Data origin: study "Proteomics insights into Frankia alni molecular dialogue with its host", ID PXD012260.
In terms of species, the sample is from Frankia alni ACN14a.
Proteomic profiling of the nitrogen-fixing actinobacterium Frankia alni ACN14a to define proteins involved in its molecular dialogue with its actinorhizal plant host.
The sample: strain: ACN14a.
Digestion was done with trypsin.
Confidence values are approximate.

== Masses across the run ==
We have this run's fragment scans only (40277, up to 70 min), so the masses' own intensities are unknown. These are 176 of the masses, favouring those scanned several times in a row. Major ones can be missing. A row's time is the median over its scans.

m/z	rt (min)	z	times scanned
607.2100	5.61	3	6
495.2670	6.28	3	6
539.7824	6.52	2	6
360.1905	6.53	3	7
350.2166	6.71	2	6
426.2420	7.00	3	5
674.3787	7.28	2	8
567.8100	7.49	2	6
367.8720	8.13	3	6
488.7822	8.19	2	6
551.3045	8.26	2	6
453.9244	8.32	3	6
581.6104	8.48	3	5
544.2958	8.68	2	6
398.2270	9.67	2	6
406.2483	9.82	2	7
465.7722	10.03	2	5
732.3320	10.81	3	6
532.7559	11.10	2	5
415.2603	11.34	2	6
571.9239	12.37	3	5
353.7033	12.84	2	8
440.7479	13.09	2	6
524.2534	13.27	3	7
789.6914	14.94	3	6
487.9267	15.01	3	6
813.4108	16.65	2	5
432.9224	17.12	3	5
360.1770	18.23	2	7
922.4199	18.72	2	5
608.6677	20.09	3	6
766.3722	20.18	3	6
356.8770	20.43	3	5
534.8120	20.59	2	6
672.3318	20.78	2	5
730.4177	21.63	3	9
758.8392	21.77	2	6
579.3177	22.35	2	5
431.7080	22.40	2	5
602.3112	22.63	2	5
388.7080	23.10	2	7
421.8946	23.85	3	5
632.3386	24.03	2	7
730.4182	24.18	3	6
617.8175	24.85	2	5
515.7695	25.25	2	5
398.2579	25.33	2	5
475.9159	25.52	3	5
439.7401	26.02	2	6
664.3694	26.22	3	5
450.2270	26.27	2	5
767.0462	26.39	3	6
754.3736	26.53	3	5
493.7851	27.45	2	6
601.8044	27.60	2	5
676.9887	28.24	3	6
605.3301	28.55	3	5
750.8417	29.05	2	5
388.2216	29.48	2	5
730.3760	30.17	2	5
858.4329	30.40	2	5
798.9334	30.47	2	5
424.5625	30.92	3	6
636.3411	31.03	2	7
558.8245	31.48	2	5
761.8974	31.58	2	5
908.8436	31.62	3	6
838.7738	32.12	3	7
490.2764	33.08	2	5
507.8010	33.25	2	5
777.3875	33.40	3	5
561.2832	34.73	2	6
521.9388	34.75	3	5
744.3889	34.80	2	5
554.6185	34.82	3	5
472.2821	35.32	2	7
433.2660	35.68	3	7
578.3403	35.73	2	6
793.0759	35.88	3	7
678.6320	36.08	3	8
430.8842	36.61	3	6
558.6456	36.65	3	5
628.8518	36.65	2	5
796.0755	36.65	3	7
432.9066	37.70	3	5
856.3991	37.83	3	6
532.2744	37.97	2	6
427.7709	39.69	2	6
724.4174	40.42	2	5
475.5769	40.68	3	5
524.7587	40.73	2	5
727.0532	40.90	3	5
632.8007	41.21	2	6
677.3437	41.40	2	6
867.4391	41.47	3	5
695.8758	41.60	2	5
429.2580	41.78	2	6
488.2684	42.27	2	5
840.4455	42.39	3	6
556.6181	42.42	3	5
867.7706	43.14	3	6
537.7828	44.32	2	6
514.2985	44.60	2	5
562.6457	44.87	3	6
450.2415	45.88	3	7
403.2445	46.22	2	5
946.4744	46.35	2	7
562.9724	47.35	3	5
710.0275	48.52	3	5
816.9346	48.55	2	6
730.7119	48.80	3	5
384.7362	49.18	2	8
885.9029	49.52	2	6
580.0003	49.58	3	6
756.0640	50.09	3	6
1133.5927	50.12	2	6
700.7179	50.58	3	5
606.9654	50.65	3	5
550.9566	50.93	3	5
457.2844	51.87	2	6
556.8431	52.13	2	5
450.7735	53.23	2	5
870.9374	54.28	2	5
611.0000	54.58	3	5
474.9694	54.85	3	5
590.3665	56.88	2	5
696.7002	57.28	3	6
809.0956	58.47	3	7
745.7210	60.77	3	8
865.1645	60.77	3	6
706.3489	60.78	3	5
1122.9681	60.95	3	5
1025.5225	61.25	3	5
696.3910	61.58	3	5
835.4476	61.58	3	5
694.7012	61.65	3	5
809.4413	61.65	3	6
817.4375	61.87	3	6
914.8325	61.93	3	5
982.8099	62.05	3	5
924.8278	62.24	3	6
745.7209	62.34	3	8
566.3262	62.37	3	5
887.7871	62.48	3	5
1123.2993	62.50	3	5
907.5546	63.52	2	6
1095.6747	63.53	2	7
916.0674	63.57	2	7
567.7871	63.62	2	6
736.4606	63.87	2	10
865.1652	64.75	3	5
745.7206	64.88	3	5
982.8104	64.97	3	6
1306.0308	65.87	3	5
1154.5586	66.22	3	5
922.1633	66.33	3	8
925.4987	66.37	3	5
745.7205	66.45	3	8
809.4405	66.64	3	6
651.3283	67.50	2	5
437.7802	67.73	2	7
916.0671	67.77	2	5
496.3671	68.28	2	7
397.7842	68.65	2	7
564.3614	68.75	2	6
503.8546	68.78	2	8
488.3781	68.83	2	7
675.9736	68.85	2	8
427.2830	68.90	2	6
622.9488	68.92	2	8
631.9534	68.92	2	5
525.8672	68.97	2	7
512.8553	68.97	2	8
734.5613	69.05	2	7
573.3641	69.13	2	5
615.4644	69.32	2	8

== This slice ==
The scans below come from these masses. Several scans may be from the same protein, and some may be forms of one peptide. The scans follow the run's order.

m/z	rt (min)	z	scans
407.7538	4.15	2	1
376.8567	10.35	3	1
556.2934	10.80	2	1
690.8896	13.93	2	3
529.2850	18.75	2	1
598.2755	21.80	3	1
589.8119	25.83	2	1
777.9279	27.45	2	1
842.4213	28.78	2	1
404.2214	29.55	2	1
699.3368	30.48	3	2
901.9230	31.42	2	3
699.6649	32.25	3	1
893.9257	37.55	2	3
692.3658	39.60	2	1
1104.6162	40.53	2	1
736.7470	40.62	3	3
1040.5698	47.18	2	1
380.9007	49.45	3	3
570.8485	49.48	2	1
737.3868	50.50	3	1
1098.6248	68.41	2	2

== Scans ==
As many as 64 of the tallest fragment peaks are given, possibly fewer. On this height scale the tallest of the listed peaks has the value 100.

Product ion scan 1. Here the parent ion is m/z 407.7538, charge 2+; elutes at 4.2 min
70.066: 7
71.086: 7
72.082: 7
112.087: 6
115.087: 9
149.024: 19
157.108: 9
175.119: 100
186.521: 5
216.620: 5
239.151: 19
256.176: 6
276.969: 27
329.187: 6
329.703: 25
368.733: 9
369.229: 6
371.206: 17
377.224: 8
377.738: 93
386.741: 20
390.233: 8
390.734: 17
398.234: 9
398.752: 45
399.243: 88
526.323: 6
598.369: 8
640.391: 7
Leading candidate: no peptide assigned

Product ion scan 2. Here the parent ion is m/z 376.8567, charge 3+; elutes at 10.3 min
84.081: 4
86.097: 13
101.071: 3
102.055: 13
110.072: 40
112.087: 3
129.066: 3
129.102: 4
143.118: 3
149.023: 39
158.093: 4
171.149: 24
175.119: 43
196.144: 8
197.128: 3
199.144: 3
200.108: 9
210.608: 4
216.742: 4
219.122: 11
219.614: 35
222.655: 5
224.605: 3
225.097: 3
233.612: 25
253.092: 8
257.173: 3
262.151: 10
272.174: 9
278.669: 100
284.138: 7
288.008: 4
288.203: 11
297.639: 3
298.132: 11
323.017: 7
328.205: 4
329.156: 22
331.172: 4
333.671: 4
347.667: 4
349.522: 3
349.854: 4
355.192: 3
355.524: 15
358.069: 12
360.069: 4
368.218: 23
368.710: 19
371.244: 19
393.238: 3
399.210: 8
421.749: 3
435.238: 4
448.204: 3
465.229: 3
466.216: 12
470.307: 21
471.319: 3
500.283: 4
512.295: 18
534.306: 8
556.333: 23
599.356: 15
Leading candidate: RGN[Deamidated]HEVM[Oxidation]IR
ID confidence: confident
From: Aconitate hydratase A (acnA, Q0RP21)
Identified fragments: {"175.12": "y(1)", "288.20": "y(2)", "435.24": "y(3)", "534.31": "y(4)", "329.16": "b(3)", "466.22": "b(4)", "233.61": "b(4)^2+", "298.13": "b(5)^2+", "347.67": "b(6)^2+", "158.09": "y(1)-NH3", "470.31": "y(4)-CH4SO", "448.20": "b(4)-H2O", "224.61": "b(4)-H2O^2+", "225.10": "b(4)-NH3^2+", "355.52": "parent-CH4SO^3+", "86.10": "immonium L/I", "102.06": "immonium E", "110.07": "immonium H", "112.09": "immonium R-NH3"}

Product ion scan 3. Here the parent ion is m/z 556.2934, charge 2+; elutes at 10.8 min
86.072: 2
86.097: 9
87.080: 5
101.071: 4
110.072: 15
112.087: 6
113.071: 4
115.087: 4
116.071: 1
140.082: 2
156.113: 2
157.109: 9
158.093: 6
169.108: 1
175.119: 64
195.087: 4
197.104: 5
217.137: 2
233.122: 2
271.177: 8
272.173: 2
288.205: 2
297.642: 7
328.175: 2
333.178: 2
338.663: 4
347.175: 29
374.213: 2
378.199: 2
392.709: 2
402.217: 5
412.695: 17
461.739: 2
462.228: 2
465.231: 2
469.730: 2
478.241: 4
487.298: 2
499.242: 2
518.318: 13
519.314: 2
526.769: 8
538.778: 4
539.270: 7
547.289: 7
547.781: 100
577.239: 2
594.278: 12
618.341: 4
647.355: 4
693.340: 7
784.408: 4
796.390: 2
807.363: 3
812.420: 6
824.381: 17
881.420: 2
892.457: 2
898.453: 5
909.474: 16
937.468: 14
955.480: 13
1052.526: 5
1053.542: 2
Leading candidate: RGNHEVMIR
ID confidence: confident
From: Aconitate hydratase A (acnA, Q0RP21)
Identified fragments: {"175.12": "y(1)", "288.21": "y(2)", "518.32": "y(4)", "647.36": "y(5)", "784.41": "y(6)", "392.71": "y(6)^2+", "898.45": "y(7)", "955.48": "y(8)", "478.24": "y(8)^2+", "328.18": "b(3)", "465.23": "b(4)", "233.12": "b(4)^2+", "594.28": "b(5)", "297.64": "b(5)^2+", "693.34": "b(6)", "347.18": "b(6)^2+", "824.38": "b(7)", "412.70": "b(7)^2+", "937.47": "b(8)", "157.11": "y(1)-H2O", "158.09": "y(1)-NH3", "271.18": "y(2)-NH3", "402.22": "y(3)-NH3", "881.42": "y(7)-NH3", "469.73": "y(8)-NH3^2+", "197.10": "b(2)-NH3", "577.24": "b(5)-NH3", "338.66": "b(6)-NH3^2+", "807.36": "b(7)-NH3", "796.39": "a(7)", "909.47": "a(8)", "547.29": "parent-H2O^2+", "547.78": "parent-NH3^2+", "86.10": "immonium L/I", "110.07": "immonium H", "112.09": "immonium R-NH3"}
Apparently also in the isolation window: ATQGHMIAQR [z=2] - y(3) 374.21, y(4) 487.30, y(5) 618.34, y(7) 812.42

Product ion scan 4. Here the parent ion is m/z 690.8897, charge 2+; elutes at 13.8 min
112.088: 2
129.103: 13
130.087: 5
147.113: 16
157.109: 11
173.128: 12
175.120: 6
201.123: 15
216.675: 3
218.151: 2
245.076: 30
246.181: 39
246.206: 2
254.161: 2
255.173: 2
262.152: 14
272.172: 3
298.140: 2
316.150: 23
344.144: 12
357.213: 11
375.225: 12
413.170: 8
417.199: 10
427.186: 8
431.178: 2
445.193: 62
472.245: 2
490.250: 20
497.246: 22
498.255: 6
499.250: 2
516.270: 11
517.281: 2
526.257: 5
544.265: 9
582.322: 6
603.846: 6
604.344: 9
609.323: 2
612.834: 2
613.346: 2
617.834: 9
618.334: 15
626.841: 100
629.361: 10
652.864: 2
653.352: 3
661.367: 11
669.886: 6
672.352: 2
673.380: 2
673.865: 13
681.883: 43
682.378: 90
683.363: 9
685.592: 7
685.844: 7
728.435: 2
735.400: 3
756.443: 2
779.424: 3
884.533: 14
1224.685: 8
Leading candidate: RPQDRVPLSNAK
ID confidence: confident
From: Aconitate hydratase A (acnA, Q0RP21)
Identified fragments: {"147.11": "y(1)", "218.15": "y(2)", "629.36": "y(6)", "728.44": "y(7)", "884.53": "y(8)", "1224.69": "y(11)", "612.83": "y(11)^2+", "254.16": "b(2)", "497.25": "b(4)", "653.35": "b(5)", "582.32": "b(10)^2+", "617.83": "b(11)^2+", "129.10": "y(1)-H2O", "130.09": "y(1)-NH3", "201.12": "y(2)-NH3", "735.40": "b(6)-NH3", "609.32": "b(11)-NH3^2+", "681.88": "parent-H2O^2+", "682.38": "parent-NH3^2+", "112.09": "immonium R-NH3"}

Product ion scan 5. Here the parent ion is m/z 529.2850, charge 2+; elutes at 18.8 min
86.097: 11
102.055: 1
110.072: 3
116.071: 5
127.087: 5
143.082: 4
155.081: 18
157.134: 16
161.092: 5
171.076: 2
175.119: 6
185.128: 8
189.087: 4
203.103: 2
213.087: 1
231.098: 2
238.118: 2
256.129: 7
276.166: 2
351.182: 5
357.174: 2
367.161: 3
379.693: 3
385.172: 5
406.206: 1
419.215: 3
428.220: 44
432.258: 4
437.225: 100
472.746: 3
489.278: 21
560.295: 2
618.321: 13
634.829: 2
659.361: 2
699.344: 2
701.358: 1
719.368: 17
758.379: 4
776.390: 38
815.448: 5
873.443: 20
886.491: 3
Leading candidate: LAPGTEGGVTR
ID confidence: confident
From: Aconitate hydratase A (acnA, Q0RP21)
Identified fragments: {"175.12": "y(1)", "276.17": "y(2)", "432.26": "y(4)", "489.28": "y(5)", "618.32": "y(6)", "719.37": "y(7)", "776.39": "y(8)", "873.44": "y(9)", "437.23": "y(9)^2+", "472.75": "y(10)^2+", "185.13": "b(2)", "701.36": "y(7)-H2O", "351.18": "y(7)-H2O^2+", "758.38": "y(8)-H2O", "379.69": "y(8)-H2O^2+", "428.22": "y(9)-H2O^2+", "157.13": "a(2)", "127.09": "internal PG-CO", "155.08": "internal PG", "203.10": "internal TE-CO", "213.09": "internal TE-H2O", "231.10": "internal TE", "238.12": "internal PGT-H2O", "256.13": "internal PGT", "385.17": "internal PGTE", "86.10": "immonium L/I", "102.06": "immonium E"}
Apparently also in the isolation window: STEGTSHAGVVTFHR [z=3] - b(2) 189.09, y(4) 560.30, y(5) 659.36, y(7) 815.45, y(8) 886.49

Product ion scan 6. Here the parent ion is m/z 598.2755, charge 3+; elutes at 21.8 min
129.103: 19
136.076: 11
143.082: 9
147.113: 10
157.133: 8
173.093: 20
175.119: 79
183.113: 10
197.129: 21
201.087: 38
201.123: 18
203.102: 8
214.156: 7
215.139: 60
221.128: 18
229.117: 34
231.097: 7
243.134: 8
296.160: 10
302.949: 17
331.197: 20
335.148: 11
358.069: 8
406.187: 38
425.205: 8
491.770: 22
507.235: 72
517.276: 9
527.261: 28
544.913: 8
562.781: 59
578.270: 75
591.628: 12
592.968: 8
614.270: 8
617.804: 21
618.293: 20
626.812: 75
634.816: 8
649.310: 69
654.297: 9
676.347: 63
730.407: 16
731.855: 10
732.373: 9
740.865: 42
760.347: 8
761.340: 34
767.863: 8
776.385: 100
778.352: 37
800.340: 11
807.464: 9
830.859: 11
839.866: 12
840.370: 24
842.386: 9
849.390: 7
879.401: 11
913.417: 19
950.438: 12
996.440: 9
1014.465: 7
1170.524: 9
Leading candidate: IDAQGHGYATEAATAC[Carbamidomethyl]R as its M+1 isotope
ID confidence: confident
From: Acetyltransferase, GNAT family (FRAAL3717, Q0RJF2)
Identified fragments: {"175.12": "y(1)", "335.15": "y(2)", "406.19": "y(3)", "507.24": "y(4)", "578.27": "y(5)", "649.31": "y(6)", "778.35": "y(7)", "879.40": "y(8)", "950.44": "y(9)", "1170.52": "y(11)", "654.30": "y(12)^2+", "839.87": "y(16)^2+", "229.12": "b(2)", "842.39": "b(8)", "913.42": "b(9)", "1014.47": "b(10)", "760.35": "y(7)-H2O", "830.86": "y(16)-H2O^2+", "800.34": "b(16)-H2O^2+", "201.12": "a(2)", "136.08": "immonium Y", "840.37": "y(16)^2+ isotope"}

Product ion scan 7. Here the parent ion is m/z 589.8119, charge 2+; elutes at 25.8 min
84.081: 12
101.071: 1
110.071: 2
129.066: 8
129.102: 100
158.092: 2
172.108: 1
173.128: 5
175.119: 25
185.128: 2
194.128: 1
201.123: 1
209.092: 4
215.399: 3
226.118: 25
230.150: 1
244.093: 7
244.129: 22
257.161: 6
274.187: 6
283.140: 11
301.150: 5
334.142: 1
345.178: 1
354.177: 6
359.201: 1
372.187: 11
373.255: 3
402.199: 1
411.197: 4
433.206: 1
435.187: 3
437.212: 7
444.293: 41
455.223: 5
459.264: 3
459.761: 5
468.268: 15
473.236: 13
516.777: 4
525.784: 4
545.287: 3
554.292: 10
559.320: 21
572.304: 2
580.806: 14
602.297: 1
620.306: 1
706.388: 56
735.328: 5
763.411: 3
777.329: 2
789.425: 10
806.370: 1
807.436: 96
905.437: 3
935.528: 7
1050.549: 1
Leading candidate: AGDKTFDAVVR
ID confidence: confident
From: Aconitate hydratase A (acnA, Q0RP21)
Identified fragments: {"175.12": "y(1)", "274.19": "y(2)", "373.26": "y(3)", "444.29": "y(4)", "559.32": "y(5)", "706.39": "y(6)", "807.44": "y(7)", "935.53": "y(8)", "468.27": "y(8)^2+", "1050.55": "y(9)", "525.78": "y(9)^2+", "554.29": "y(10)^2+", "129.07": "b(2)", "244.09": "b(3)", "372.19": "b(4)", "473.24": "b(5)", "620.31": "b(6)", "735.33": "b(7)", "806.37": "b(8)", "905.44": "b(9)", "158.09": "y(1)-NH3", "257.16": "y(2)-NH3", "789.43": "y(7)-H2O", "459.26": "y(8)-H2O^2+", "459.76": "y(8)-NH3^2+", "516.78": "y(9)-H2O^2+", "545.29": "y(10)-H2O^2+", "354.18": "b(4)-H2O", "455.22": "b(5)-H2O", "602.30": "b(6)-H2O", "101.07": "a(2)", "580.81": "parent-H2O^2+", "230.15": "internal KT", "244.13": "internal DK", "301.15": "internal GDK", "334.14": "internal FDA", "345.18": "internal DKT", "402.20": "internal GDKT", "433.21": "internal FDAV", "435.19": "internal TFDA", "84.08": "immonium K-NH3"}

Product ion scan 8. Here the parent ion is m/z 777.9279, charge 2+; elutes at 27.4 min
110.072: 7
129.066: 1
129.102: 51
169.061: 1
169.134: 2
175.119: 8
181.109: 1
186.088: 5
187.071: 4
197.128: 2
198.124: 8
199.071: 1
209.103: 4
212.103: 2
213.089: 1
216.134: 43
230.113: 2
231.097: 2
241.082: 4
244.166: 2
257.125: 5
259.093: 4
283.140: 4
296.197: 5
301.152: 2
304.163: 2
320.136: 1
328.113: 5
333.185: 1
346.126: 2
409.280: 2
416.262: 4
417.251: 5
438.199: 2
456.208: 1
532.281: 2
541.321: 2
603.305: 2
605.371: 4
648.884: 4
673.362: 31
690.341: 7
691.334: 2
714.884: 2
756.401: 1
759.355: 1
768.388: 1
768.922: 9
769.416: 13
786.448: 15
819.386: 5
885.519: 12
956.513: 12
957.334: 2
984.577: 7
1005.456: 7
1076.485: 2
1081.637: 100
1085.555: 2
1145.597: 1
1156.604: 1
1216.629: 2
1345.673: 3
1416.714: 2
Leading candidate: EESKPVVLPATATGR
ID confidence: confident
From: Thioredoxin-like fold domain-containing protein (FRAAL1524, Q0RQJ4)
Identified fragments: {"175.12": "y(1)", "333.19": "y(3)", "673.36": "y(7)", "786.45": "y(8)", "885.52": "y(9)", "984.58": "y(10)", "1081.64": "y(11)", "541.32": "y(11)^2+", "605.37": "y(12)^2+", "648.88": "y(13)^2+", "259.09": "b(2)", "346.13": "b(3)", "769.42": "b(7)", "241.08": "b(2)-H2O", "328.11": "b(3)-H2O", "456.21": "b(4)-H2O", "231.10": "a(2)", "768.92": "parent-H2O^2+", "169.13": "internal PV-CO", "197.13": "internal PV", "198.12": "internal SK-H2O", "212.10": "internal ATG-H2O", "216.13": "internal SK", "230.11": "internal ATG", "296.20": "internal PVV", "409.28": "internal PVVL"}

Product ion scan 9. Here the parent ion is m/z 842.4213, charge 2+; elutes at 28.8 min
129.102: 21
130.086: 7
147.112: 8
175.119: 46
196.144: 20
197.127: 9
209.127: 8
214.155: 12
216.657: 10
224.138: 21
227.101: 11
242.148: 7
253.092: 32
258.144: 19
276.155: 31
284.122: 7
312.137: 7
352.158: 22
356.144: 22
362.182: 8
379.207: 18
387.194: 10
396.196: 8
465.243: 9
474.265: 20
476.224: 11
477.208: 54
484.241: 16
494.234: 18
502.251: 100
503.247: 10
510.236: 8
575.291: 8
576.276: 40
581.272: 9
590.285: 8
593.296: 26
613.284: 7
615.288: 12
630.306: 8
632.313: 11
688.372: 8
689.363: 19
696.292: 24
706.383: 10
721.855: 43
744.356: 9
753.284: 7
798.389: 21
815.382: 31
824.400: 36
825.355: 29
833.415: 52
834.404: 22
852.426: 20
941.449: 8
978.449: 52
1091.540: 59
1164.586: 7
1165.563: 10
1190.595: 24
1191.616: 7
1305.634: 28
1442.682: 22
Leading candidate: QLHDVLYANQPEEK
ID confidence: confident
From: Thioredoxin-like fold domain-containing protein (FRAAL1524, Q0RQJ4)
Identified fragments: {"147.11": "y(1)", "276.16": "y(2)", "502.25": "y(4)", "630.31": "y(5)", "744.36": "y(6)", "815.38": "y(7)", "978.45": "y(8)", "1091.54": "y(9)", "1190.60": "y(10)", "1305.63": "y(11)", "1442.68": "y(12)", "721.86": "y(12)^2+", "242.15": "b(2)", "379.21": "b(3)", "494.23": "b(4)", "593.30": "b(5)", "706.38": "b(6)", "129.10": "y(1)-H2O", "130.09": "y(1)-NH3", "258.14": "y(2)-H2O", "484.24": "y(4)-H2O", "613.28": "y(5)-NH3", "224.14": "b(2)-H2O", "362.18": "b(3)-NH3", "476.22": "b(4)-H2O", "477.21": "b(4)-NH3", "575.29": "b(5)-H2O", "576.28": "b(5)-NH3", "688.37": "b(6)-H2O", "689.36": "b(6)-NH3", "852.43": "b(7)-NH3", "1164.59": "b(10)-H2O", "1165.56": "b(10)-NH3", "214.16": "a(2)", "833.42": "parent-H2O^2+", "227.10": "internal PE", "253.09": "internal HD", "352.16": "internal HDV", "356.14": "internal PEE", "465.24": "internal LHDV"}

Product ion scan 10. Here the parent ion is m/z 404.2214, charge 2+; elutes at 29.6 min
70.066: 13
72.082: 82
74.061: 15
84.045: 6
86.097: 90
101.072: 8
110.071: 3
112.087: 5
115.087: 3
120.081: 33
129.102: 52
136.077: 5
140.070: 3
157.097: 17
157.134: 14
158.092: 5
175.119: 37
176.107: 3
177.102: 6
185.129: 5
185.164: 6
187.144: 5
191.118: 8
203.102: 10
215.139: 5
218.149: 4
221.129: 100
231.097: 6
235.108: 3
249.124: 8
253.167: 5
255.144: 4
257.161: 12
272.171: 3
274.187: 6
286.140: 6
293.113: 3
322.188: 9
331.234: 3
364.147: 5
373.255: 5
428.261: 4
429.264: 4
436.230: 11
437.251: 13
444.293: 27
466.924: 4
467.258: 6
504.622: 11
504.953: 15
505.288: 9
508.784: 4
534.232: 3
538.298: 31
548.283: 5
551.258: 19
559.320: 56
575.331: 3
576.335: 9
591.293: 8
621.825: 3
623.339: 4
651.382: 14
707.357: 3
Compared with scan 7, this peptide measures about 371.18 Da lighter. The peaks in common include that scan's y(1), y(2), y(3), y(4) and y(5). Moved by the same mass: that scan's b(6) to 249.12 (b(2) here), b(7) to 364.15 (b(3) here).
Leading candidate: TFDAVVR
ID confidence: confident
From: Aconitate hydratase A (acnA, Q0RP21)
Identified fragments: {"175.12": "y(1)", "274.19": "y(2)", "373.26": "y(3)", "444.29": "y(4)", "559.32": "y(5)", "249.12": "b(2)", "364.15": "b(3)", "158.09": "y(1)-NH3", "257.16": "y(2)-NH3", "74.06": "a(1)", "221.13": "a(2)", "286.14": "internal DAV", "72.08": "immonium V", "112.09": "immonium R-NH3", "120.08": "immonium F"}

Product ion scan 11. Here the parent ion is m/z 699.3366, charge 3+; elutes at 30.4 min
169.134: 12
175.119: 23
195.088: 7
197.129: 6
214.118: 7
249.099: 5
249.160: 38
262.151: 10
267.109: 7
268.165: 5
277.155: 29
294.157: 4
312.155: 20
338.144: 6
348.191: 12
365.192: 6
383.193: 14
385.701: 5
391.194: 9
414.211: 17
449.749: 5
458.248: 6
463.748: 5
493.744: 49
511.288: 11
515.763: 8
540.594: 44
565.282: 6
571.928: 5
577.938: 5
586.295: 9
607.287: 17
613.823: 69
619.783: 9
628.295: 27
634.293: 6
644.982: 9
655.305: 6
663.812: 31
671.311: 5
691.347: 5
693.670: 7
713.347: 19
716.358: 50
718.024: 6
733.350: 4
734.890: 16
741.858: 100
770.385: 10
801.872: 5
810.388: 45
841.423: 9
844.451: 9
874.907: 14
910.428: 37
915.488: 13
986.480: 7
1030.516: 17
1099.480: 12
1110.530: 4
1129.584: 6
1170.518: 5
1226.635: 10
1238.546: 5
Leading candidate: YLAEHGVAPGDFNSYGSRR
ID confidence: confident
From: Aconitate hydratase A (acnA, Q0RP21)
Identified fragments: {"175.12": "y(1)", "986.48": "y(8)", "493.74": "y(8)^2+", "628.30": "y(11)^2+", "663.81": "y(12)^2+", "713.35": "y(13)^2+", "741.86": "y(14)^2+", "810.39": "y(15)^2+", "874.91": "y(16)^2+", "910.43": "y(17)^2+", "607.29": "y(17)^3+", "644.98": "y(18)^3+", "277.16": "b(2)", "348.19": "b(3)", "671.31": "b(6)", "770.39": "b(7)", "841.42": "b(8)", "1110.53": "b(11)", "458.25": "y(4)-NH3", "1238.55": "y(11)-NH3", "619.78": "y(11)-NH3^2+", "655.31": "y(12)-NH3^2+", "733.35": "y(14)-NH3^2+", "801.87": "y(15)-NH3^2+", "249.16": "a(2)", "195.09": "internal HG", "249.10": "internal EH-H2O", "267.11": "internal EH", "268.17": "internal VAP", "294.16": "internal HGV", "338.14": "internal AEH", "365.19": "internal HGVA"}

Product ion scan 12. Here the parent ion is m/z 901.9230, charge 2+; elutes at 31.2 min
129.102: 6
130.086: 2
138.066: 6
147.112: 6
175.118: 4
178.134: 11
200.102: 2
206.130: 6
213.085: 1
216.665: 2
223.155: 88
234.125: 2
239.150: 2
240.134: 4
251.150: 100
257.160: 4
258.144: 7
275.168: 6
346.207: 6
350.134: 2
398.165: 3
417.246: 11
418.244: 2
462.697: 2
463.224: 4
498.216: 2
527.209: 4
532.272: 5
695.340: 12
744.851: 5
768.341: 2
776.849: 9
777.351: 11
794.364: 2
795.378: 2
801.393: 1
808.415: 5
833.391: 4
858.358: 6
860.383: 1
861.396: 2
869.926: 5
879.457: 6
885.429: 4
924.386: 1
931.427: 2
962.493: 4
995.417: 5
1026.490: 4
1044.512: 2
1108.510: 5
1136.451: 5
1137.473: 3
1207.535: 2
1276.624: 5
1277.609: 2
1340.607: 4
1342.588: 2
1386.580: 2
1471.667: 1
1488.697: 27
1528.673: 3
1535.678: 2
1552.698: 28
Leading candidate: HLPDGQEM[Oxidation]AIYDAAQK
ID confidence: confident
From: Aconitate hydratase A (acnA, Q0RP21)
Identified fragments: {"147.11": "y(1)", "275.17": "y(2)", "346.21": "y(3)", "417.25": "y(4)", "532.27": "y(5)", "695.34": "y(6)", "808.42": "y(7)", "879.46": "y(8)", "1026.49": "y(9)", "1340.61": "y(12)", "1552.70": "y(14)", "776.85": "y(14)^2+", "833.39": "y(15)^2+", "251.15": "b(2)", "463.22": "b(4)", "777.35": "b(7)", "924.39": "b(8)", "462.70": "b(8)^2+", "995.42": "b(9)", "498.22": "b(9)^2+", "1108.51": "b(10)", "1386.58": "b(12)", "1528.67": "b(14)", "129.10": "y(1)-H2O", "130.09": "y(1)-NH3", "257.16": "y(2)-H2O", "258.14": "y(2)-NH3", "962.49": "y(9)-CH4SO", "1488.70": "y(14)-CH4SO", "1535.68": "y(14)-NH3", "744.85": "y(14)-CH4SO^2+", "768.34": "y(14)-NH3^2+", "801.39": "y(15)-CH4SO^2+", "860.38": "b(8)-CH4SO", "931.43": "b(9)-CH4SO", "1044.51": "b(10)-CH4SO", "223.16": "a(2)", "869.93": "parent-CH4SO^2+", "200.10": "internal AQ", "213.09": "internal PD", "350.13": "internal YDA", "398.17": "internal PDGQ", "527.21": "internal PDGQE"}

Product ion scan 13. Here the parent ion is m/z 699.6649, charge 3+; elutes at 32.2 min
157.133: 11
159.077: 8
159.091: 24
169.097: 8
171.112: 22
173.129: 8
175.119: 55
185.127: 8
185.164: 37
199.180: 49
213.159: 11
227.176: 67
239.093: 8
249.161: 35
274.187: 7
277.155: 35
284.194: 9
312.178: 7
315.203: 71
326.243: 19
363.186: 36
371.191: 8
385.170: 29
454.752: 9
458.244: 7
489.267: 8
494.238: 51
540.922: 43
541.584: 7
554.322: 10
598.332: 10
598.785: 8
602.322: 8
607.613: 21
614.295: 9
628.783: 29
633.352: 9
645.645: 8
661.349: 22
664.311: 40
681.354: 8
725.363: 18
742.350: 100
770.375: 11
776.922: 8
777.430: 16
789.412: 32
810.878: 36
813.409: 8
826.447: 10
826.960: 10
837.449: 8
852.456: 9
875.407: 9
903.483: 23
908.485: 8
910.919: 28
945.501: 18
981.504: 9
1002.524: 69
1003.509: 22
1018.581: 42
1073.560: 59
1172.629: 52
Against scan 11, this peptide measures about 0.98 Da heavier. Shared peaks include that scan's b(2), b(7) and y(1). Shifted by that mass, divided by the ion's charge: that scan's y(8)^2+ to 494.24, y(11)^2+ to 628.78, y(12)^2+ to 664.31, y(14)^2+ to 742.35, y(15)^2+ to 810.88.
Leading candidate: YLAEHGVAPGDFN[Deamidated]SYGSRR
ID confidence: confident
From: Aconitate hydratase A (acnA, Q0RP21)
Identified fragments: {"175.12": "y(1)", "725.36": "y(6)", "363.19": "y(6)^2+", "494.24": "y(8)^2+", "628.78": "y(11)^2+", "664.31": "y(12)^2+", "742.35": "y(14)^2+", "810.88": "y(15)^2+", "875.41": "y(16)^2+", "910.92": "y(17)^2+", "607.61": "y(17)^3+", "277.16": "b(2)", "614.30": "b(5)", "770.38": "b(7)", "458.24": "y(4)-NH3", "249.16": "a(2)"}

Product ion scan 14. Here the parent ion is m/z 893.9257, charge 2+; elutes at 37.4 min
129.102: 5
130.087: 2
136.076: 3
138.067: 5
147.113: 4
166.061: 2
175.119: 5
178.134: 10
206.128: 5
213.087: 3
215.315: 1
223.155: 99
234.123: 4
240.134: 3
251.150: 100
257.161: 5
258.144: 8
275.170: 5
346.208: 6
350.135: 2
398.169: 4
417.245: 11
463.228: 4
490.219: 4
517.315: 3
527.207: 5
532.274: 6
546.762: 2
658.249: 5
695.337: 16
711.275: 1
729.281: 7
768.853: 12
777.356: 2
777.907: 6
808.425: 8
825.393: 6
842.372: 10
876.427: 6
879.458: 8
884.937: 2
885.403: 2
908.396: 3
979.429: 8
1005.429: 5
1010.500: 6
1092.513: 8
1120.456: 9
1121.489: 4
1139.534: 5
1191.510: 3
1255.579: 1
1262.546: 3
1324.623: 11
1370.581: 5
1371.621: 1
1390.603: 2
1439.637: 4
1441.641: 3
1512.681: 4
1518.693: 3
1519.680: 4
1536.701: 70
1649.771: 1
Against scan 12, the neutral mass is about 15.99 Da lighter. Recurring here: scan 12's y(1), y(2), y(3), y(4), y(5), y(6), y(7) and y(8). Moved by the same mass, divided by the ion's charge: scan 12's b(8) to 908.40, b(9) to 979.43, b(9)^2+ to 490.22, b(10) to 1092.51, b(14) to 1512.68.
Leading candidate: HLPDGQEMAIYDAAQK
ID confidence: confident
From: Aconitate hydratase A (acnA, Q0RP21)
Identified fragments: {"147.11": "y(1)", "275.17": "y(2)", "346.21": "y(3)", "417.25": "y(4)", "532.27": "y(5)", "695.34": "y(6)", "808.43": "y(7)", "879.46": "y(8)", "1010.50": "y(9)", "1139.53": "y(10)", "1324.62": "y(12)", "1439.64": "y(13)", "1536.70": "y(14)", "768.85": "y(14)^2+", "1649.77": "y(15)", "825.39": "y(15)^2+", "251.15": "b(2)", "463.23": "b(4)", "777.36": "b(7)", "908.40": "b(8)", "979.43": "b(9)", "490.22": "b(9)^2+", "1092.51": "b(10)", "546.76": "b(10)^2+", "1255.58": "b(11)", "1441.64": "b(13)", "1512.68": "b(14)", "129.10": "y(1)-H2O", "130.09": "y(1)-NH3", "257.16": "y(2)-H2O", "258.14": "y(2)-NH3", "1518.69": "y(14)-H2O", "1519.68": "y(14)-NH3", "223.16": "a(2)", "885.40": "parent-NH3^2+", "213.09": "internal PD", "350.14": "internal YDA", "398.17": "internal PDGQ", "527.21": "internal PDGQE", "658.25": "internal PDGQEM", "136.08": "immonium Y"}

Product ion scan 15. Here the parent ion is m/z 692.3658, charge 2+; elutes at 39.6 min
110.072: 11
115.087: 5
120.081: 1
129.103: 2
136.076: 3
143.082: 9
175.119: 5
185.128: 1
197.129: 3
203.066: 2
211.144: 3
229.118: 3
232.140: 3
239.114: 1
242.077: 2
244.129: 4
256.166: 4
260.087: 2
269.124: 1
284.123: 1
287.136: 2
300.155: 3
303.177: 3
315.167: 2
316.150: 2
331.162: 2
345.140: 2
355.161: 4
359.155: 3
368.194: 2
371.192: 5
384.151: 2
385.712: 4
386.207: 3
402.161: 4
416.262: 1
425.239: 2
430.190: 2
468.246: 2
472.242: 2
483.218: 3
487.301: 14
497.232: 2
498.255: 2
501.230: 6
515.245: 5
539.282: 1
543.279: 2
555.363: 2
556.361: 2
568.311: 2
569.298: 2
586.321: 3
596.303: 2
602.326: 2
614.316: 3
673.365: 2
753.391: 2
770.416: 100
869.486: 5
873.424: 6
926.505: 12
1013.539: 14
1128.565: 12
Leading candidate: AALDSGVPADAIAGR
ID confidence: confident
From: Uncharacterized protein (FRAAL2387, Q0RN56)
Identified fragments: {"175.12": "y(1)", "232.14": "y(2)", "303.18": "y(3)", "416.26": "y(4)", "487.30": "y(5)", "602.33": "y(6)", "673.37": "y(7)", "770.42": "y(8)", "385.71": "y(8)^2+", "869.49": "y(9)", "926.51": "y(10)", "1013.54": "y(11)", "1128.57": "y(12)", "143.08": "b(2)", "256.17": "b(3)", "371.19": "b(4)", "515.25": "b(6)", "614.32": "b(7)", "753.39": "y(8)-NH3", "497.23": "b(6)-H2O", "596.30": "b(7)-H2O", "115.09": "a(2)", "586.32": "a(7)", "185.13": "internal AL", "197.13": "internal VP", "203.07": "internal DS", "229.12": "internal LD", "242.08": "internal DSG-H2O", "244.13": "internal SGV", "260.09": "internal DSG", "284.12": "internal PAD", "300.16": "internal ALD", "316.15": "internal LDS", "355.16": "internal PADA", "359.16": "internal DSGV", "468.25": "internal PADAI", "539.28": "internal PADAIA"}

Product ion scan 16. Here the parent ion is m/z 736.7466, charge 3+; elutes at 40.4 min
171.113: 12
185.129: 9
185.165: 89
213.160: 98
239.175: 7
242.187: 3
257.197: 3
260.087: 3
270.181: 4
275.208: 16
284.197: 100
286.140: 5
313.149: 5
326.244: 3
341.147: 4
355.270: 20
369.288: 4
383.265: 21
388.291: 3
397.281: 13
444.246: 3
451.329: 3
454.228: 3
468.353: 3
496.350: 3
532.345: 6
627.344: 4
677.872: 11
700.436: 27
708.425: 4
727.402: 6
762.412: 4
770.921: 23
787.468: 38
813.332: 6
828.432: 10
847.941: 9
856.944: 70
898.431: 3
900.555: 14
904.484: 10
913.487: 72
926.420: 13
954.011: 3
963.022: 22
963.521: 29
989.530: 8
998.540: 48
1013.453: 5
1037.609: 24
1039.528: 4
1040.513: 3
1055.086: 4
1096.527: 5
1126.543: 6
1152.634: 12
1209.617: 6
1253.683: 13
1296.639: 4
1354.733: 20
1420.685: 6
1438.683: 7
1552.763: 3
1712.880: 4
Leading candidate: VLAVLGDSVTTDHISPAGSIKK
ID confidence: confident
From: Aconitate hydratase A (acnA, Q0RP21)
Identified fragments: {"275.21": "y(2)", "388.29": "y(3)", "532.35": "y(5)", "700.44": "y(7)", "787.47": "y(8)", "900.56": "y(9)", "1037.61": "y(10)", "1152.63": "y(11)", "1253.68": "y(12)", "627.34": "y(12)^2+", "1354.73": "y(13)", "677.87": "y(13)^2+", "727.40": "y(14)^2+", "770.92": "y(15)^2+", "828.43": "y(16)^2+", "1712.88": "y(17)", "856.94": "y(17)^2+", "913.49": "y(18)^2+", "963.02": "y(19)^2+", "998.54": "y(20)^2+", "1055.09": "y(21)^2+", "213.16": "b(2)", "284.20": "b(3)", "383.27": "b(4)", "496.35": "b(5)", "257.20": "y(2)-H2O", "762.41": "y(15)-NH3^2+", "847.94": "y(17)-H2O^2+", "904.48": "y(18)-H2O^2+", "954.01": "y(19)-H2O^2+", "989.53": "y(20)-H2O^2+", "185.17": "a(2)", "355.27": "a(4)", "468.35": "a(5)", "171.11": "internal AV", "185.13": "internal LA", "242.19": "internal IK", "260.09": "internal GDS", "270.18": "internal VLG", "286.14": "internal LGD", "313.15": "internal SPAG", "397.28": "internal LAVL", "963.52": "y(19)^2+ isotope"}

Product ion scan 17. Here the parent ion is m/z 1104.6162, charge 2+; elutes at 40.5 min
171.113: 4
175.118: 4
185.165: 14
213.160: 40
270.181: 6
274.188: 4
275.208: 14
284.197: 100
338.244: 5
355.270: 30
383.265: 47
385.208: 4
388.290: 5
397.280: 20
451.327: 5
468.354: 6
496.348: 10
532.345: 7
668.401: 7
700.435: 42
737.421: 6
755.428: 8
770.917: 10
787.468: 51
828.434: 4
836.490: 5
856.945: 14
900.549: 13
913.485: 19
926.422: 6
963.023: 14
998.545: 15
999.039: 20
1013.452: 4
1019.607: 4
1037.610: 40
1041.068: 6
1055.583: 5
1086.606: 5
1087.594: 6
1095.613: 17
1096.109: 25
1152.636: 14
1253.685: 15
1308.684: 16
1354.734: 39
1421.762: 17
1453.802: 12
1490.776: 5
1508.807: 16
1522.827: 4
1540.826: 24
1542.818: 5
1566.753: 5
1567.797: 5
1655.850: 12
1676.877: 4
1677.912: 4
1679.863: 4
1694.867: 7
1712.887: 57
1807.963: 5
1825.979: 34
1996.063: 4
Same neutral mass as scan 16, in a different charge state and at about the same time. The peaks in common include scan 16's y(13), y(15)^2+, y(16)^2+, y(17), y(17)^2+, y(18)^2+, y(19)^2+ and y(20)^2+.
Leading candidate: VLAVLGDSVTTDHISPAGSIKK
ID confidence: confident
From: Aconitate hydratase A (acnA, Q0RP21)
Identified fragments: {"275.21": "y(2)", "388.29": "y(3)", "532.35": "y(5)", "700.44": "y(7)", "787.47": "y(8)", "900.55": "y(9)", "1037.61": "y(10)", "1152.64": "y(11)", "1253.69": "y(12)", "1354.73": "y(13)", "1453.80": "y(14)", "1540.83": "y(15)", "770.92": "y(15)^2+", "1655.85": "y(16)", "828.43": "y(16)^2+", "1712.89": "y(17)", "856.95": "y(17)^2+", "1825.98": "y(18)", "913.49": "y(18)^2+", "963.02": "y(19)^2+", "1996.06": "y(20)", "998.55": "y(20)^2+", "213.16": "b(2)", "284.20": "b(3)", "383.27": "b(4)", "496.35": "b(5)", "668.40": "b(7)", "755.43": "b(8)", "1308.68": "b(13)", "1421.76": "b(14)", "1508.81": "b(15)", "1676.88": "b(17)", "1019.61": "y(10)-H2O", "1522.83": "y(15)-H2O", "1694.87": "y(17)-H2O", "1807.96": "y(18)-H2O", "737.42": "b(8)-H2O", "836.49": "b(9)-H2O", "1490.78": "b(15)-H2O", "185.17": "a(2)", "355.27": "a(4)", "468.35": "a(5)", "1095.61": "parent-H2O^2+", "1096.11": "parent-NH3^2+", "171.11": "internal AV", "270.18": "internal VLG", "385.21": "internal VLGD", "397.28": "internal LAVL", "999.04": "y(20)^2+ isotope"}

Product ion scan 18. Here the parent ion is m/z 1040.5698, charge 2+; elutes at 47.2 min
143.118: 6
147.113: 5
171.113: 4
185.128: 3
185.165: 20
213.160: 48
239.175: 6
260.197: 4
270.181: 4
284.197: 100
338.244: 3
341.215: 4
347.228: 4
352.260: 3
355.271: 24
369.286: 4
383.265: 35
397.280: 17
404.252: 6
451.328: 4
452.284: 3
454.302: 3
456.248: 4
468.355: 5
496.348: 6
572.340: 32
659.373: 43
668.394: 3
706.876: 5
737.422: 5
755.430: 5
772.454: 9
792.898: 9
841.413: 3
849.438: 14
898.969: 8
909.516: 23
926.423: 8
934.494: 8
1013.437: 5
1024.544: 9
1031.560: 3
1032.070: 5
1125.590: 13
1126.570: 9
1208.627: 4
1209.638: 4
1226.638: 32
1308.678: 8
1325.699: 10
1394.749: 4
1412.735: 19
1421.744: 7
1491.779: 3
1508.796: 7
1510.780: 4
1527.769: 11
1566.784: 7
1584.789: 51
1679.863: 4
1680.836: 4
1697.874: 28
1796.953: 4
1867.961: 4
Relative to scan 17, the neutral mass is about 128.09 Da lighter. The peaks in common include that scan's b(2), b(3), b(4), b(5), b(7), b(8), b(13) and b(15). Moved by the same mass: scan 17's y(2) to 147.11 (y(1) here), y(3) to 260.20 (y(2) here), y(5) to 404.25 (y(4) here), y(7) to 572.34 (y(6) here), y(8) to 659.37 (y(7) here).
Leading candidate: VLAVLGDSVTTDHISPAGSIK
ID confidence: confident
From: Aconitate hydratase A (acnA, Q0RP21)
Identified fragments: {"147.11": "y(1)", "260.20": "y(2)", "347.23": "y(3)", "404.25": "y(4)", "572.34": "y(6)", "659.37": "y(7)", "772.45": "y(8)", "909.52": "y(9)", "1024.54": "y(10)", "1125.59": "y(11)", "1226.64": "y(12)", "1325.70": "y(13)", "1412.74": "y(14)", "706.88": "y(14)^2+", "1527.77": "y(15)", "1584.79": "y(16)", "792.90": "y(16)^2+", "1697.87": "y(17)", "849.44": "y(17)^2+", "1796.95": "y(18)", "898.97": "y(18)^2+", "1867.96": "y(19)", "934.49": "y(19)^2+", "213.16": "b(2)", "284.20": "b(3)", "383.27": "b(4)", "496.35": "b(5)", "668.39": "b(7)", "755.43": "b(8)", "1308.68": "b(13)", "1508.80": "b(15)", "1208.63": "y(12)-H2O", "1566.78": "y(16)-H2O", "1679.86": "y(17)-H2O", "1680.84": "y(17)-NH3", "737.42": "b(8)-H2O", "185.17": "a(2)", "355.27": "a(4)", "468.36": "a(5)", "1031.56": "parent-H2O^2+", "143.12": "internal AV-CO", "171.11": "internal AV", "185.13": "internal LA", "270.18": "internal VLG", "397.28": "internal LAVL", "1032.07": "parent-H2O^2+ isotope", "1209.64": "y(12)-H2O isotope"}

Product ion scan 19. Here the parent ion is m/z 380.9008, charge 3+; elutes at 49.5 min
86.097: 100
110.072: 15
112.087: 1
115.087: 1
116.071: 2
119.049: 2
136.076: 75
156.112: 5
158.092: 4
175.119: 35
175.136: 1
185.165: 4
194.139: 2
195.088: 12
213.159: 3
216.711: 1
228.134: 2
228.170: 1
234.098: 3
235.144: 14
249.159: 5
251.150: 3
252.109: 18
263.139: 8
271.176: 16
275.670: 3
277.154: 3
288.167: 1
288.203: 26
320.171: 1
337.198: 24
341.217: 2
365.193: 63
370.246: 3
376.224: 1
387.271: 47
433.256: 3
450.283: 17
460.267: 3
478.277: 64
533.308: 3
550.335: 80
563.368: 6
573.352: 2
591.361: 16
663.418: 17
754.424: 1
Leading candidate: HGGILLYVLR
ID confidence: confident
From: Aconitate hydratase A (acnA, Q0RP21)
Identified fragments: {"175.12": "y(1)", "288.20": "y(2)", "387.27": "y(3)", "194.14": "y(3)^2+", "550.34": "y(4)", "275.67": "y(4)^2+", "663.42": "y(5)", "195.09": "b(2)", "252.11": "b(3)", "365.19": "b(4)", "478.28": "b(5)", "591.36": "b(6)", "754.42": "b(7)", "158.09": "y(1)-NH3", "271.18": "y(2)-NH3", "370.25": "y(3)-NH3", "533.31": "y(4)-NH3", "234.10": "b(3)-H2O", "460.27": "b(5)-H2O", "573.35": "b(6)-H2O", "337.20": "a(4)", "450.28": "a(5)", "563.37": "a(6)", "185.17": "internal VL-CO", "213.16": "internal VL", "228.13": "internal GGI", "235.14": "internal YV-CO", "249.16": "internal LY-CO", "263.14": "internal YV", "277.15": "internal LY", "341.22": "internal GGIL", "376.22": "internal LYV", "86.10": "immonium L/I", "110.07": "immonium H", "112.09": "immonium R-NH3", "136.08": "immonium Y"}

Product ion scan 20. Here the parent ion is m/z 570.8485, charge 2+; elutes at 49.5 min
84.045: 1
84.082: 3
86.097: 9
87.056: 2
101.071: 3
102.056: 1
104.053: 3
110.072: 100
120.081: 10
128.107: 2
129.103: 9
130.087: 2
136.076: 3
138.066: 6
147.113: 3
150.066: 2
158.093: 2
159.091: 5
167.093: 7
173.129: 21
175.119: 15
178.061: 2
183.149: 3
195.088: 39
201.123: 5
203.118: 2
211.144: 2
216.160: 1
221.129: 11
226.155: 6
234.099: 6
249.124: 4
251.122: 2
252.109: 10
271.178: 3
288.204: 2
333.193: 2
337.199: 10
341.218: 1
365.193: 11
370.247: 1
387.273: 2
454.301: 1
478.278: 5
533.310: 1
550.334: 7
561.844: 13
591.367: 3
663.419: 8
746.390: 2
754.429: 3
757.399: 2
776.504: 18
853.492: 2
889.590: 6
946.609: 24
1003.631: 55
The same neutral mass as scan 19, in a different charge state and at about the same time. The peaks in common include that scan's b(5), b(6), b(7), y(1), y(2), y(3), y(4) and y(5).
Leading candidate: HGGILLYVLR
ID confidence: confident
From: Aconitate hydratase A (acnA, Q0RP21)
Identified fragments: {"175.12": "y(1)", "288.20": "y(2)", "387.27": "y(3)", "550.33": "y(4)", "663.42": "y(5)", "776.50": "y(6)", "889.59": "y(7)", "946.61": "y(8)", "1003.63": "y(9)", "195.09": "b(2)", "252.11": "b(3)", "365.19": "b(4)", "478.28": "b(5)", "591.37": "b(6)", "754.43": "b(7)", "853.49": "b(8)", "158.09": "y(1)-NH3", "271.18": "y(2)-NH3", "370.25": "y(3)-NH3", "533.31": "y(4)-NH3", "234.10": "b(3)-H2O", "167.09": "a(2)", "337.20": "a(4)", "561.84": "parent-H2O^2+", "341.22": "internal GGIL", "86.10": "immonium L/I", "110.07": "immonium H", "136.08": "immonium Y"}

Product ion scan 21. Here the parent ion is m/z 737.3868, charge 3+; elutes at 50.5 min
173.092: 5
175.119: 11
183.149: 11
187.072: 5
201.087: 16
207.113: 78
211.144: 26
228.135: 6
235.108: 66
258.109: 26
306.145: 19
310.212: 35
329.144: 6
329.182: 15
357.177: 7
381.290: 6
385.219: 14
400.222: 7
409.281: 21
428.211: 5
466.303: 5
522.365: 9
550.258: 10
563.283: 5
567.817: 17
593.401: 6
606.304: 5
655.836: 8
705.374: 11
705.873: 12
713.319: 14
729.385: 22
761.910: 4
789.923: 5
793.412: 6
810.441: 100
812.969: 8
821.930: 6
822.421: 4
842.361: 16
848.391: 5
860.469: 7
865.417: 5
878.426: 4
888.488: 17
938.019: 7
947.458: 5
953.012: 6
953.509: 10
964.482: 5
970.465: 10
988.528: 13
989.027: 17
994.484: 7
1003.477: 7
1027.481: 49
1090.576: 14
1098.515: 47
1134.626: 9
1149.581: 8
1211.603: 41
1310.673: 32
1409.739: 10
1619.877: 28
Leading candidate: YAAEGVPLVVLAGKEYGSGSSR
ID confidence: confident
From: Aconitate hydratase A (acnA, Q0RP21)
Identified fragments: {"175.12": "y(1)", "550.26": "y(6)", "713.32": "y(7)", "842.36": "y(8)", "970.47": "y(9)", "1027.48": "y(10)", "1098.52": "y(11)", "1211.60": "y(12)", "606.30": "y(12)^2+", "1310.67": "y(13)", "655.84": "y(13)^2+", "1409.74": "y(14)", "705.37": "y(14)^2+", "761.91": "y(15)^2+", "1619.88": "y(16)", "810.44": "y(16)^2+", "888.49": "y(18)^2+", "953.01": "y(19)^2+", "988.53": "y(20)^2+", "235.11": "b(2)", "306.15": "b(3)", "207.11": "a(2)", "173.09": "internal AE-CO", "183.15": "internal PL-CO", "187.07": "internal EG", "201.09": "internal AE", "211.14": "internal PL", "310.21": "internal VPL", "329.14": "internal AAEG", "357.18": "internal AEGV", "409.28": "internal VPLV", "522.37": "internal PLVVL", "593.40": "internal PLVVLA", "705.87": "y(14)^2+ isotope", "953.51": "y(19)^2+ isotope", "989.03": "y(20)^2+ isotope"}
Apparently also in the isolation window: QEGNHTVVVVGGEIDVYTAPK [z=3] - b(2) 258.11, y(7) 793.41, b(8) 865.42, b(9) 964.48, y(11) 1149.58

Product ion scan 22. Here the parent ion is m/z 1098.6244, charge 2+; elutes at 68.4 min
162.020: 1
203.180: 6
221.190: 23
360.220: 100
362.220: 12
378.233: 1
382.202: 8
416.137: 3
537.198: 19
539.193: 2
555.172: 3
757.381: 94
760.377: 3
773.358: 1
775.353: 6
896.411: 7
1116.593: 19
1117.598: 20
Leading candidate: not identified

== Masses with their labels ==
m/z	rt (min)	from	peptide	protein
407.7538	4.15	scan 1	no label	-
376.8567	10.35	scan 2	RGN[Deamidated]HEVM[Oxidation]IR	acnA
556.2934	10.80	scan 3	RGNHEVMIR	acnA
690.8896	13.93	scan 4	RPQDRVPLSNAK	acnA
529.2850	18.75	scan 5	LAPGTEGGVTR	acnA
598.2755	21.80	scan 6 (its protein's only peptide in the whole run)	IDAQGHGYATEAATAC[Carbamidomethyl]R as its M+1 isotope	Acetyltransferase, GNAT family (Q0RJF2) (rests on one peptide)
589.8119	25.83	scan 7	AGDKTFDAVVR	acnA
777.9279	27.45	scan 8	EESKPVVLPATATGR	Thioredoxin-like fold domain-containing protein (Q0RQJ4)
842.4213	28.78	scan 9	QLHDVLYANQPEEK	Thioredoxin-like fold domain-containing protein (Q0RQJ4)
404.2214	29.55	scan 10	TFDAVVR	acnA
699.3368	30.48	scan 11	YLAEHGVAPGDFNSYGSRR	acnA
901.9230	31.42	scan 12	HLPDGQEM[Oxidation]AIYDAAQK	acnA
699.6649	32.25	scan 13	YLAEHGVAPGDFN[Deamidated]SYGSRR	acnA
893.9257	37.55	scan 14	HLPDGQEMAIYDAAQK	acnA
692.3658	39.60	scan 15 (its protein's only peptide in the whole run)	AALDSGVPADAIAGR	Uncharacterized protein (Q0RN56) (rests on one peptide)
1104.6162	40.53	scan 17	VLAVLGDSVTTDHISPAGSIKK	acnA
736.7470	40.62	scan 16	VLAVLGDSVTTDHISPAGSIKK	acnA
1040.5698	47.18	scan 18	VLAVLGDSVTTDHISPAGSIK	acnA
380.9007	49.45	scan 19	HGGILLYVLR	acnA
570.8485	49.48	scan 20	HGGILLYVLR	acnA
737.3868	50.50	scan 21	YAAEGVPLVVLAGKEYGSGSSR	acnA
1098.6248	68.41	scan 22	no label	-

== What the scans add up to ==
- Scans 2, 3, 4, 5, 7, 10, 11, 12, 13, 14, 16, 17, 18, 19, 20 and 21: 11 peptides of Aconitate hydratase A (acnA, Q0RP21). These scans cover residues 372-383, 705-726, 733-759, 771-819, 893-903 and 915-924 of its 927 residues.
- Scans 8 and 9: 2 peptides of Thioredoxin-like fold domain-containing protein (FRAAL1524, Q0RQJ4). These scans cover residues 143-157 and 235-248 of its 327 residues.